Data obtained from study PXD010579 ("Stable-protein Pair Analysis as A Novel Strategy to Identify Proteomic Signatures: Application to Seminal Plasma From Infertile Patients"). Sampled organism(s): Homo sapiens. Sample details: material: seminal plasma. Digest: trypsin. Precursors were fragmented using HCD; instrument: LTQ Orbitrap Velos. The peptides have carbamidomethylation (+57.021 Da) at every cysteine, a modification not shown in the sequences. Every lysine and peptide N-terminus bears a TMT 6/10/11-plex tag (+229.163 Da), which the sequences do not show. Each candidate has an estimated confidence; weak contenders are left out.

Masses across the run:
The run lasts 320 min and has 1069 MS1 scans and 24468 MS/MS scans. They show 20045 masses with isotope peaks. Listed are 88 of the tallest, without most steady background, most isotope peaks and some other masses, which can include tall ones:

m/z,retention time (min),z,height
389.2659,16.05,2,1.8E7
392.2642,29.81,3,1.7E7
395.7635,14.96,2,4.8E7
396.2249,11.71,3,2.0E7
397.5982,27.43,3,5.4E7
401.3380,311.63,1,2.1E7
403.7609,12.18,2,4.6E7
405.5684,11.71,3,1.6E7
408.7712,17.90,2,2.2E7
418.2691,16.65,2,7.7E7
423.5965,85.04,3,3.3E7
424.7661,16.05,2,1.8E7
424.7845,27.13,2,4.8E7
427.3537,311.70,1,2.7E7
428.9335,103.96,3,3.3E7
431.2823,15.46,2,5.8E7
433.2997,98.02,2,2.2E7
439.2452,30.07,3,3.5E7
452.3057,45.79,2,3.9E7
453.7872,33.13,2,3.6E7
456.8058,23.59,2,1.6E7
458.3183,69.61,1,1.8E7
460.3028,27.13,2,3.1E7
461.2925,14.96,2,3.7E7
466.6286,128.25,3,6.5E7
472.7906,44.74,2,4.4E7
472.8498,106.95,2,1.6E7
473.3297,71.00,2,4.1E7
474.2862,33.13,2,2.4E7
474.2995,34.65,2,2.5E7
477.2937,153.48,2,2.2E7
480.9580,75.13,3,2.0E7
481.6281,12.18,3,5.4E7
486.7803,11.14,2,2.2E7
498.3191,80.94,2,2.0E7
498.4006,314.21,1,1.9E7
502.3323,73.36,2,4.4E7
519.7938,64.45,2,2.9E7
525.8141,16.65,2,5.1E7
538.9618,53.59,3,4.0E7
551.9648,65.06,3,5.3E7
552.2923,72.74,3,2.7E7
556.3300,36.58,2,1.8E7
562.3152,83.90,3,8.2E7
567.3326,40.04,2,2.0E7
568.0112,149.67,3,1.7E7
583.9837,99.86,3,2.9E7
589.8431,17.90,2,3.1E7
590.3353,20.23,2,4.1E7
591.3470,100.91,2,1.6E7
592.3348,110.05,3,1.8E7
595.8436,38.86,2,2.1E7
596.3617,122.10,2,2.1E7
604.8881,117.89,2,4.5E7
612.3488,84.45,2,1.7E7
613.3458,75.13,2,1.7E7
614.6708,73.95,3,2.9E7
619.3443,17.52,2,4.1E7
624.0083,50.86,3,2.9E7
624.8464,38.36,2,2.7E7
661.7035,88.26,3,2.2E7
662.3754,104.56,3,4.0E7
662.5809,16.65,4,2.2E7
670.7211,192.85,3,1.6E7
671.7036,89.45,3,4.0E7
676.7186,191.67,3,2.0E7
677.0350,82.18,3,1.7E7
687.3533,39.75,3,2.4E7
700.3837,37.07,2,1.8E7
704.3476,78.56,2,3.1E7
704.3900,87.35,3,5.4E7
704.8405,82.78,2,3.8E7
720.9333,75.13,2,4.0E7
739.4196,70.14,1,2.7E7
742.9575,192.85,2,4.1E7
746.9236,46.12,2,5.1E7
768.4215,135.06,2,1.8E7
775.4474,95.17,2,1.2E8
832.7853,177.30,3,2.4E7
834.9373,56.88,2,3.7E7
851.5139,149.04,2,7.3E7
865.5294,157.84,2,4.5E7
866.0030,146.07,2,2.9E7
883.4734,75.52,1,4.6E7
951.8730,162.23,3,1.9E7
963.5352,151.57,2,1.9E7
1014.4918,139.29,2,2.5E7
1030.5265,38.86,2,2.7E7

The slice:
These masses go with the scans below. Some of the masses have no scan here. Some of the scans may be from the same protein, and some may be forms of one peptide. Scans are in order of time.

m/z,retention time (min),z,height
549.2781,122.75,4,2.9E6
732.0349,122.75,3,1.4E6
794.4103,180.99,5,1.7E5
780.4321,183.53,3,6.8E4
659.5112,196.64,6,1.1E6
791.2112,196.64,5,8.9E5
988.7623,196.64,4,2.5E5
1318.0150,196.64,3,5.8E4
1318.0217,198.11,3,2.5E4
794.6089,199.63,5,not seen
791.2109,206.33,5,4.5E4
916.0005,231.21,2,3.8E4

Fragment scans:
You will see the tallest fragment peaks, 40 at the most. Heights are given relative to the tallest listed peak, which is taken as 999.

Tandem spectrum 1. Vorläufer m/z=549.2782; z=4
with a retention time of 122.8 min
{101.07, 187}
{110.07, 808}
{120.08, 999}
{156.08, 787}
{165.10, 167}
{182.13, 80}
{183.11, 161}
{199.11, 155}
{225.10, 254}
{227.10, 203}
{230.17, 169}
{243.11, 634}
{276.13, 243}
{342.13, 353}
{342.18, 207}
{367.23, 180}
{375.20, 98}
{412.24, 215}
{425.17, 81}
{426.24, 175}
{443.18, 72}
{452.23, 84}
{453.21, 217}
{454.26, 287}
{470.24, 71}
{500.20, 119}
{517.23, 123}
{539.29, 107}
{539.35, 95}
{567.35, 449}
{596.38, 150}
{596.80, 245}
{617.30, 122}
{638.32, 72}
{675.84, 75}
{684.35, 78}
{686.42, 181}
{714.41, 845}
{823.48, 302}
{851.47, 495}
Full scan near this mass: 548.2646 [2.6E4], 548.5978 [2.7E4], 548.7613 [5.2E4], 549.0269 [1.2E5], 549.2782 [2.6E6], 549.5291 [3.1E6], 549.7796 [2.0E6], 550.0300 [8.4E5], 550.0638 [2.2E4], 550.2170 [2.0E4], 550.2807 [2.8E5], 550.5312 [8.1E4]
Plausible peptides: {"HSLFHPEDTGQVFQVSH": "99%"}
Source protein: Prostate-specific antigen (KLK3, P07288)
Labelled peaks: 101.07 immonium Q, 110.07 immonium H, 120.08 immonium F, 156.08 y1, 199.11 internal PE-CO, 225.10 y2-H2O, 227.10 internal PE, 230.17 cleaved tag, 243.11 y2, 276.13 internal FQ, 342.13 internal PED, 342.18 y3, 367.23 b1, 375.20 internal QVF, 426.24 b5 2+, 443.18 internal PEDT, 452.23 y4-H2O, 453.21 y4-NH3, 454.26 b2, 470.24 y4, 500.20 internal PEDTG, 539.29 b7 2+, 539.35 a3, 567.35 b3, 596.80 b8 2+, 617.30 y5, 638.32 b9-H2O 2+, 675.84 b10 2+, 686.42 a4, 714.41 b4, 823.48 a5, 851.47 b5

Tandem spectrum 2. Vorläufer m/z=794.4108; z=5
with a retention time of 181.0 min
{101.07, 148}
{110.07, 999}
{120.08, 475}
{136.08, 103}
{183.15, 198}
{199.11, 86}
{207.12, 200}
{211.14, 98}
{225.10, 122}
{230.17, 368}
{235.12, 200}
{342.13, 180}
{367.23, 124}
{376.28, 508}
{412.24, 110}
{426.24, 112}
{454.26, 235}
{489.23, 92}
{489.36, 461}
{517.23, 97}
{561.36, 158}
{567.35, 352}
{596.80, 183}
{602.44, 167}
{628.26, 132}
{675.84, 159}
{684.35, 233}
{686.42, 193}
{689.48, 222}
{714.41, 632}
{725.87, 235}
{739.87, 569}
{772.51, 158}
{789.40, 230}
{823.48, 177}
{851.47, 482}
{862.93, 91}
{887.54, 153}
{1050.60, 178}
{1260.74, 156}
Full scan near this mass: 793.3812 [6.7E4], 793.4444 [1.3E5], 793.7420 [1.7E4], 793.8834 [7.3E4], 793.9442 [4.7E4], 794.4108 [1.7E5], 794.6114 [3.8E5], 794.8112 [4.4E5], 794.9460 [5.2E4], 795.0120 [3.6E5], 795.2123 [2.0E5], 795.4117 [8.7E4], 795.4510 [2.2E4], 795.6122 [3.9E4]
Compared with scan 1, this peptide measures about 1773.93 Da heavier. Recurring here: scan 1's b1, b2, b3, b4, b5, b5 2+, b8 2+ and b10 2+.
Plausible peptides: {"HSLFHPEDTGQVFQVSHSFPHPLYDM[+15.9949]SLLK": "85%", "something else": "15%"}
Source protein: Prostate-specific antigen (KLK3, P07288)
Labelled peaks: 101.07 immonium Q, 110.07 immonium H, 120.08 immonium F, 136.08 immonium Y, 183.15 internal PL-CO, 207.12 internal HP-CO, 211.14 internal PL, 225.10 internal SH, 230.17 cleaved tag, 235.12 internal HP, 342.13 internal PED, 367.23 b1, 376.28 y1, 426.24 b5 2+, 454.26 b2, 489.23 internal PLYD, 489.36 y2, 567.35 b3, 596.80 b8 2+, 602.44 y3, 628.26 internal PEDTGQ, 675.84 b10 2+, 686.42 a4, 689.48 y4, 714.41 b4, 739.87 b11 2+, 772.51 y5-CH4SO, 789.40 b12 2+, 823.48 a5, 851.47 b5, 862.93 b13 2+, 887.54 y6-CH4SO, 1050.60 y7-CH4SO, 1260.74 y9-CH4SO

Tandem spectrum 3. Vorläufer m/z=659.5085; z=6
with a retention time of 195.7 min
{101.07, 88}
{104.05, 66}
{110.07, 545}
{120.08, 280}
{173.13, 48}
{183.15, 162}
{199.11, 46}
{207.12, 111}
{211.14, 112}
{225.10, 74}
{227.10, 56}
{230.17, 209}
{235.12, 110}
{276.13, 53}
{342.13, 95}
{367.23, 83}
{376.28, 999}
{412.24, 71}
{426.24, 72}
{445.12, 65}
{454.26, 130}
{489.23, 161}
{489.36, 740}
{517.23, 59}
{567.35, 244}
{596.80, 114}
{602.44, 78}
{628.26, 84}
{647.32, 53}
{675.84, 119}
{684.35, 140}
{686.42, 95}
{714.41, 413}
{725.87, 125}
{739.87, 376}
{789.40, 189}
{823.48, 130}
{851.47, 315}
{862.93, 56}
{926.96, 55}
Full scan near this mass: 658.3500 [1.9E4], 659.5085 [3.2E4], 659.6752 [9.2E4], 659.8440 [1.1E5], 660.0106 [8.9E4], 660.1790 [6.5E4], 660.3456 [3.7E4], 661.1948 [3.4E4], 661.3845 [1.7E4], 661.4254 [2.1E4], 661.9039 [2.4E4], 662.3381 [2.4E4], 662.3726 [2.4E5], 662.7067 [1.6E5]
Compared with scan 2, this peptide measures about 16.01 Da lighter. Recurring here: scan 2's b8 2+, b10 2+, b11 2+, b12 2+, b13 2+, y1, y2 and y3.
Plausible peptides: {"HSLFHPEDTGQVFQVSHSFPHPLYDMSLLK": "99%"}
Source protein: Prostate-specific antigen (KLK3, P07288)
Labelled peaks: 101.07 immonium Q, 104.05 immonium M, 110.07 immonium H, 120.08 immonium F, 183.15 internal PL-CO, 199.11 internal PE-CO, 207.12 internal HP-CO, 211.14 internal PL, 225.10 internal SH, 227.10 internal PE, 230.17 cleaved tag, 235.12 internal HP, 276.13 internal FQ, 342.13 internal PED, 367.23 b1, 376.28 y1, 426.24 b5 2+, 454.26 b2, 489.23 internal PLYD, 489.36 y2, 567.35 b3, 596.80 b8 2+, 602.44 y3, 628.26 internal PEDTGQ, 647.32 b9 2+, 675.84 b10 2+, 686.42 a4, 714.41 b4, 739.87 b11 2+, 789.40 b12 2+, 823.48 a5, 851.47 b5, 862.93 b13 2+, 926.96 b14 2+

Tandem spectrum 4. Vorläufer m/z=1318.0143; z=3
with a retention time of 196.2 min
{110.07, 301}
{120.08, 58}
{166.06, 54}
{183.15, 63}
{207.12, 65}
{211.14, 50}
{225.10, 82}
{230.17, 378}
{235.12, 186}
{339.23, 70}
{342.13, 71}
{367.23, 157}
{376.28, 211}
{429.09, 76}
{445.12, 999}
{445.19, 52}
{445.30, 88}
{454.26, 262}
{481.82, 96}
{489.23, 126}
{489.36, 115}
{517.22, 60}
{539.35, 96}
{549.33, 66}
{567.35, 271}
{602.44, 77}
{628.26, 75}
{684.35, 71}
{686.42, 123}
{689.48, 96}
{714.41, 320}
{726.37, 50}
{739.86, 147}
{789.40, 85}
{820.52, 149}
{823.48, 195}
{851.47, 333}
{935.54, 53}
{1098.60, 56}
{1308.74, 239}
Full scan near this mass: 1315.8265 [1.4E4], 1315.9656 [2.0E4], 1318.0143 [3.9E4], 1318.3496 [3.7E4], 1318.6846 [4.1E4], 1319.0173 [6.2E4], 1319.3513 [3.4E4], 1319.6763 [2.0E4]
The same neutral mass as scan 3, at another charge and at about the same time. Shared peaks include that scan's b3, b4, b5, b11 2+, b12 2+, y1, y2 and y3.
Plausible peptides: {"HSLFHPEDTGQVFQVSHSFPHPLYDMSLLK": "99%"}
Source protein: Prostate-specific antigen (KLK3, P07288)
Labelled peaks: 110.07 immonium H, 120.08 immonium F, 183.15 internal PL-CO, 207.12 internal HP-CO, 211.14 internal PL, 225.10 internal SH, 230.17 cleaved tag, 235.12 internal HP, 339.23 a1, 342.13 internal PED, 367.23 b1, 376.28 y1, 454.26 b2, 489.23 internal PLYD, 489.36 y2, 539.35 a3, 549.33 b3-H2O, 567.35 b3, 602.44 y3, 628.26 internal PEDTGQ, 686.42 a4, 689.48 y4, 714.41 b4, 739.86 b11 2+, 789.40 b12 2+, 820.52 y5, 823.48 a5, 851.47 b5, 935.54 y6, 1098.60 y7, 1308.74 y9

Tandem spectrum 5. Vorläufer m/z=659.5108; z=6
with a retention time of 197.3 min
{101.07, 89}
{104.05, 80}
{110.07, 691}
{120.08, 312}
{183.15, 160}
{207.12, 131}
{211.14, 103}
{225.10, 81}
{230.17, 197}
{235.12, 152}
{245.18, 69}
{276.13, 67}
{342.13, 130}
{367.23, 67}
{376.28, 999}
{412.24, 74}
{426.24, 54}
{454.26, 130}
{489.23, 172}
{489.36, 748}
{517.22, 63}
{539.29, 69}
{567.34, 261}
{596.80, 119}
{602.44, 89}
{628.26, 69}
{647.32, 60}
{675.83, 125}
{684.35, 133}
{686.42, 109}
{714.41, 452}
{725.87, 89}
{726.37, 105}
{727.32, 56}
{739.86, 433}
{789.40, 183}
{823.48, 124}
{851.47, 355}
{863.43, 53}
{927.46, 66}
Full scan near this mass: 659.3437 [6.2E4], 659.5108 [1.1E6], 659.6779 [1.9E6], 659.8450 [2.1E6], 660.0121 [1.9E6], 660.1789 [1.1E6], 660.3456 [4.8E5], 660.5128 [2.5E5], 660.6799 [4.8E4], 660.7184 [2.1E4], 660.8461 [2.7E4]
Same neutral mass as scan 4, in a different charge state. Shared peaks include that scan's b3, b4, b5, b11 2+, b12 2+, y1, y2 and y3.
Plausible peptides: {"HSLFHPEDTGQVFQVSHSFPHPLYDMSLLK": "90%"}
Source protein: Prostate-specific antigen (KLK3, P07288)
Labelled peaks: 101.07 immonium Q, 104.05 immonium M, 110.07 immonium H, 120.08 immonium F, 183.15 internal PL-CO, 207.12 internal HP-CO, 211.14 internal PL, 225.10 internal SH, 230.17 cleaved tag, 235.12 internal HP, 245.18 y2 2+, 276.13 internal FQ, 342.13 internal PED, 367.23 b1, 376.28 y1, 426.24 b5 2+, 454.26 b2, 489.23 internal PLYD, 489.36 y2, 539.29 b7 2+, 567.34 b3, 596.80 b8 2+, 602.44 y3, 628.26 internal PEDTGQ, 647.32 b9 2+, 675.83 b10 2+, 686.42 a4, 714.41 b4, 739.86 b11 2+, 789.40 b12 2+, 823.48 a5, 851.47 b5

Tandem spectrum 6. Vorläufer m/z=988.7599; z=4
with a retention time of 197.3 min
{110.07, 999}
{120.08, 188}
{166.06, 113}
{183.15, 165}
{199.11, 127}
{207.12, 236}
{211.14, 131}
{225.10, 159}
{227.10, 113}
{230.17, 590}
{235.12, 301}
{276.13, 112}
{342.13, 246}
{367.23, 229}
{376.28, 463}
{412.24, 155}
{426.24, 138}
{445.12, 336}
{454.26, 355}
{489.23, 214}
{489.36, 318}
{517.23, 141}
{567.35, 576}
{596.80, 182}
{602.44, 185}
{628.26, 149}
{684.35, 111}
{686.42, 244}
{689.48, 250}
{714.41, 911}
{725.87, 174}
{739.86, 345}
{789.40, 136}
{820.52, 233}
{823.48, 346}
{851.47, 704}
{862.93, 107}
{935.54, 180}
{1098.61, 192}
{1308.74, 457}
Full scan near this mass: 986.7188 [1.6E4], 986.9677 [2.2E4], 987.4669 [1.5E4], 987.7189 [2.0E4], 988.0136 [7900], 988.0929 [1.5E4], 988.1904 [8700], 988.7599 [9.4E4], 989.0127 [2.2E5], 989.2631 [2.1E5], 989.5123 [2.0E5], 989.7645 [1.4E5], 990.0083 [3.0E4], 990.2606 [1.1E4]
The same neutral mass as scan 3, at another charge, but 2 min later. Recurring here: that scan's b5 2+, b8 2+, b11 2+, b12 2+, b13 2+, y1, y2 and y3.
Plausible peptides: {"HSLFHPEDTGQVFQVSHSFPHPLYDMSLLK": "99%"}
Source protein: Prostate-specific antigen (KLK3, P07288)
Labelled peaks: 110.07 immonium H, 120.08 immonium F, 183.15 internal PL-CO, 199.11 internal PE-CO, 207.12 internal HP-CO, 211.14 internal PL, 225.10 internal SH, 227.10 internal PE, 230.17 cleaved tag, 235.12 internal HP, 276.13 internal FQ, 342.13 internal PED, 367.23 b1, 376.28 y1, 426.24 b5 2+, 454.26 b2, 489.23 internal PLYD, 489.36 y2, 567.35 b3, 596.80 b8 2+, 602.44 y3, 628.26 internal PEDTGQ, 686.42 a4, 689.48 y4, 714.41 b4, 739.86 b11 2+, 789.40 b12 2+, 820.52 y5, 823.48 a5, 851.47 b5, 862.93 b13 2+, 935.54 y6, 1098.61 y7, 1308.74 y9

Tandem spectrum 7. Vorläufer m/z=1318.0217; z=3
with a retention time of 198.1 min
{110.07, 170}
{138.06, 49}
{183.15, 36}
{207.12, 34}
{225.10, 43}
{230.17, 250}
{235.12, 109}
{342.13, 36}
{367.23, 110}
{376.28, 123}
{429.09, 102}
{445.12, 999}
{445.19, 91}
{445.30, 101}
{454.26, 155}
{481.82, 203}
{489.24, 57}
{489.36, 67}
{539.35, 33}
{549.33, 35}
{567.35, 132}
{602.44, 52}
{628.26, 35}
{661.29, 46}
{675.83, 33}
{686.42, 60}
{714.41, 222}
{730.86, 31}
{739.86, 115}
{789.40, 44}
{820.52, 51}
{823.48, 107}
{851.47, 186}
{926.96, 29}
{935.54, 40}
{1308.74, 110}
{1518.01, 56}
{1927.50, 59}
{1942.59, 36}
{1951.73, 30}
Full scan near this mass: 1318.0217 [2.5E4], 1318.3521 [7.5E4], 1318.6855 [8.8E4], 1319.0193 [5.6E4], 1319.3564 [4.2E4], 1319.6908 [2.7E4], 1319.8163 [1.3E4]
Same neutral mass as scan 5, at another charge. Recurring here: scan 5's b4, b5, b10 2+, b11 2+, b12 2+, y1, y2 and y3.
Plausible peptides: {"HSLFHPEDTGQVFQVSHSFPHPLYDMSLLK": "90%"}
Source protein: Prostate-specific antigen (KLK3, P07288)
Labelled peaks: 110.07 immonium H, 207.12 internal HP-CO, 225.10 internal SH, 230.17 cleaved tag, 235.12 internal HP, 342.13 internal PED, 367.23 b1, 376.28 y1, 454.26 b2, 489.24 internal PLYD, 489.36 y2, 539.35 a3, 549.33 b3-H2O, 567.35 b3, 602.44 y3, 628.26 internal PEDTGQ, 675.83 b10 2+, 686.42 a4, 714.41 b4, 730.86 b11-H2O 2+, 739.86 b11 2+, 789.40 b12 2+, 820.52 y5, 823.48 a5, 851.47 b5, 926.96 b14 2+, 935.54 y6, 1308.74 y9

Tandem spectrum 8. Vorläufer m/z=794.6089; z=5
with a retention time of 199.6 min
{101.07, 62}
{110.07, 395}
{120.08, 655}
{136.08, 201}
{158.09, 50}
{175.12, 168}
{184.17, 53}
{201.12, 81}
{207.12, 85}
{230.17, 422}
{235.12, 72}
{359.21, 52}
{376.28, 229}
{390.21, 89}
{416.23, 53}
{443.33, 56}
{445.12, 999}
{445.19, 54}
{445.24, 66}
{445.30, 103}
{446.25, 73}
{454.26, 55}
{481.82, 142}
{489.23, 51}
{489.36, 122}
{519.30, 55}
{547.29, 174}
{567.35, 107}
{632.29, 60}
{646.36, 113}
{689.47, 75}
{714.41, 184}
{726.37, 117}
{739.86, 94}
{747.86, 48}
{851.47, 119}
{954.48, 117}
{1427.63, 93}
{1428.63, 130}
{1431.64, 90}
Plausible peptides: {"HSLFHPEDTGQVFQVSHSFPHPLYDM[+15.9949]SLLK selected as M+1": "55%", "HSLFHP[+15.9949]EDTGQVFQVSHSFPHPLYDMSLLK selected as M+1": "10%", "HSLFHPEDTGQVFQ[+0.9840]VSHSFPHPLYDM[+15.9949]SLLK": "5%", "HSLFHPEDTGQVFQVSH[+15.9949]SFPHPLYDMSLLK selected as M+1": "5%", "something else": "25%"}
Source protein: Prostate-specific antigen (KLK3, P07288), if the peptide is right
Labelled peaks (best match): 101.07 immonium Q, 110.07 immonium H, 120.08 immonium F, 136.08 immonium Y, 230.17 cleaved tag, 376.28 y1, 454.26 b2, 489.23 internal PLYD, 489.36 y2, 567.35 b3, 689.47 y4, 714.41 b4, 739.86 b11 2+, 851.47 b5

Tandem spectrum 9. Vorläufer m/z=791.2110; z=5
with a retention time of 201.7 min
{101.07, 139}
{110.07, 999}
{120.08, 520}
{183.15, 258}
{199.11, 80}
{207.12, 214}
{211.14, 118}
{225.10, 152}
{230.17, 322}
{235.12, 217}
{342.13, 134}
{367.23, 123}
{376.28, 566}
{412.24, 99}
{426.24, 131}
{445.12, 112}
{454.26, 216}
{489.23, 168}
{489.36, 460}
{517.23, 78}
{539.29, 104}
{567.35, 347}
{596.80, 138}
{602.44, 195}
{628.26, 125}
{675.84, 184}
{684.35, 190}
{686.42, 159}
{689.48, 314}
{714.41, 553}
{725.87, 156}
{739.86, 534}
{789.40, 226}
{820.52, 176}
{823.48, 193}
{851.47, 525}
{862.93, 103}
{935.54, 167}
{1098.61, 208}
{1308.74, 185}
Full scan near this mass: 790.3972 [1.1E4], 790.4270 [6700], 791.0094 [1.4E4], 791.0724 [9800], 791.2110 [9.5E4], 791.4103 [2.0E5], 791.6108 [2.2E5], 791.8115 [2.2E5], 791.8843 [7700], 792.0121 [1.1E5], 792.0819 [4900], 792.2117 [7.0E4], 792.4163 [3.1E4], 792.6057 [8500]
The same neutral mass as scan 4, in a different charge state, but 6 min later. Recurring here: that scan's y1, y2, y3, y4, y5, y6, y7 and y9.
Plausible peptides: {"HSLFHPEDTGQVFQVSHSFPHPLYDMSLLK": "99%"}
Source protein: Prostate-specific antigen (KLK3, P07288)
Labelled peaks: 101.07 immonium Q, 110.07 immonium H, 120.08 immonium F, 183.15 internal PL-CO, 207.12 internal HP-CO, 211.14 internal PL, 225.10 internal SH, 230.17 cleaved tag, 235.12 internal HP, 342.13 internal PED, 367.23 b1, 376.28 y1, 426.24 b5 2+, 454.26 b2, 489.23 internal PLYD, 489.36 y2, 539.29 b7 2+, 567.35 b3, 596.80 b8 2+, 602.44 y3, 628.26 internal PEDTGQ, 675.84 b10 2+, 686.42 a4, 689.48 y4, 714.41 b4, 739.86 b11 2+, 789.40 b12 2+, 820.52 y5, 823.48 a5, 851.47 b5, 862.93 b13 2+, 935.54 y6, 1098.61 y7, 1308.74 y9

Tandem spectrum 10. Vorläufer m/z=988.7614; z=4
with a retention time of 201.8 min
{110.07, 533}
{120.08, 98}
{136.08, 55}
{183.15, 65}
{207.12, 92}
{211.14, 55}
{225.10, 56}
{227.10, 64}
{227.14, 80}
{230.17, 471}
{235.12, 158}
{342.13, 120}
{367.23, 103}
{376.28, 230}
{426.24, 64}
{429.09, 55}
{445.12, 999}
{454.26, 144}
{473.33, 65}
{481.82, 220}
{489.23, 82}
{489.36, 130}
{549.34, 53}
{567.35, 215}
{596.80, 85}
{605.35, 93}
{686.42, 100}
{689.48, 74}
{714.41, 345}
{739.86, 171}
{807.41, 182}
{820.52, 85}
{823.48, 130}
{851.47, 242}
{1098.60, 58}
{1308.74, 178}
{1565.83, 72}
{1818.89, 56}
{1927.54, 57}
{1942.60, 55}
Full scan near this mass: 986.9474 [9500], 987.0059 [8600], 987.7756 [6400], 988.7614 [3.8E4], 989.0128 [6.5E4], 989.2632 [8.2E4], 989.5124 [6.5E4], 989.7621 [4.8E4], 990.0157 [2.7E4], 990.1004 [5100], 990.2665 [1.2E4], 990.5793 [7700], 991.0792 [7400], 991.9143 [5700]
Same neutral mass as scan 9, in a different charge state and at about the same time. Recurring here: that scan's b8 2+, b11 2+, y1, y2, y4, y5, y7 and y9.
Plausible peptides: {"HSLFHPEDTGQVFQVSHSFPHPLYDMSLLK": "90%"}
Source protein: Prostate-specific antigen (KLK3, P07288)
Labelled peaks: 110.07 immonium H, 120.08 immonium F, 136.08 immonium Y, 183.15 internal PL-CO, 207.12 internal HP-CO, 211.14 internal PL, 225.10 internal SH, 227.10 internal PE, 230.17 cleaved tag, 235.12 internal HP, 342.13 internal PED, 367.23 b1, 376.28 y1, 426.24 b5 2+, 454.26 b2, 489.23 internal PLYD, 489.36 y2, 549.34 b3-H2O, 567.35 b3, 596.80 b8 2+, 686.42 a4, 689.48 y4, 714.41 b4, 739.86 b11 2+, 820.52 y5, 823.48 a5, 851.47 b5, 1098.60 y7, 1308.74 y9

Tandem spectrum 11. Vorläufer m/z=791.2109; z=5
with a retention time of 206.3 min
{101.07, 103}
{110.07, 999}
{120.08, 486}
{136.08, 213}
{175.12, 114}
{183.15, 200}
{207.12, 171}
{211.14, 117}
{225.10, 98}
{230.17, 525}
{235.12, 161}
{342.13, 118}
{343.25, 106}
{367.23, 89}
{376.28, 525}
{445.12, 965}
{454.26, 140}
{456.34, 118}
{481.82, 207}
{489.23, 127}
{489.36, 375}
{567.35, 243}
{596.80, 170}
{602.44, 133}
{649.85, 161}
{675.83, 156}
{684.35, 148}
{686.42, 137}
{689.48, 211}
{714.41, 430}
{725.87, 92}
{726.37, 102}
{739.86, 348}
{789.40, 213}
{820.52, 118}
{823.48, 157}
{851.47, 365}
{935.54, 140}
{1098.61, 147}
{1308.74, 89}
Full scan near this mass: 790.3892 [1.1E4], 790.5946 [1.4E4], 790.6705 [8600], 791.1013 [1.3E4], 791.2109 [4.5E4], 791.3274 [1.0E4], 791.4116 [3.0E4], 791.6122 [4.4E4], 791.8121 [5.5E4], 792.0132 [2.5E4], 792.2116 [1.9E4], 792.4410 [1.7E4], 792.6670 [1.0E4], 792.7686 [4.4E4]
The same precursor as scan 9, but 5 min later. Shared peaks include scan 9's y1, y2, y3, y4, y5, y6, y7 and y9.
Plausible peptides: {"HSLFHPEDTGQVFQVSHSFPHPLYDMSLLK": "99%"}
Source protein: Prostate-specific antigen (KLK3, P07288)
Labelled peaks: 101.07 immonium Q, 110.07 immonium H, 120.08 immonium F, 136.08 immonium Y, 183.15 internal PL-CO, 207.12 internal HP-CO, 211.14 internal PL, 225.10 internal SH, 230.17 cleaved tag, 235.12 internal HP, 342.13 internal PED, 367.23 b1, 376.28 y1, 454.26 b2, 489.23 internal PLYD, 489.36 y2, 567.35 b3, 596.80 b8 2+, 602.44 y3, 675.83 b10 2+, 686.42 a4, 689.48 y4, 714.41 b4, 739.86 b11 2+, 789.40 b12 2+, 820.52 y5, 823.48 a5, 851.47 b5, 935.54 y6, 1098.61 y7, 1308.74 y9

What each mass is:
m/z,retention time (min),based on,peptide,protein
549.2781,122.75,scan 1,HSLFHPEDTGQVFQVSH,KLK3
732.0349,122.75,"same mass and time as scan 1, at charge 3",HSLFHPEDTGQVFQVSH,KLK3
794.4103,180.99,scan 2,HSLFHPEDTGQVFQVSHSFPHPLYDM[+15.9949]SLLK,KLK3
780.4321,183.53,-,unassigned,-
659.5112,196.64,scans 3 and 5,HSLFHPEDTGQVFQVSHSFPHPLYDMSLLK,KLK3
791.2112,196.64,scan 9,HSLFHPEDTGQVFQVSHSFPHPLYDMSLLK,KLK3
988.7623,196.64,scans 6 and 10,HSLFHPEDTGQVFQVSHSFPHPLYDMSLLK,KLK3
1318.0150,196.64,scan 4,HSLFHPEDTGQVFQVSHSFPHPLYDMSLLK,KLK3
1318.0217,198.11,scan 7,HSLFHPEDTGQVFQVSHSFPHPLYDMSLLK,KLK3
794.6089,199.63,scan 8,HSLFHPEDTGQVFQVSHSFPHPLYDM[+15.9949]SLLK selected as M+1 (uncertain),"KLK3, if the peptide is right"
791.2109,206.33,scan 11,HSLFHPEDTGQVFQVSHSFPHPLYDMSLLK,KLK3
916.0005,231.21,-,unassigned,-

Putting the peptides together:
- Scans 1, 2, 3, 4, 5, 6, 7, 9, 10 and 11: 2 peptides of Prostate-specific antigen (KLK3, P07288). These scans cover residues 78-107 of its 261 residues. Scan 8 may belong here too.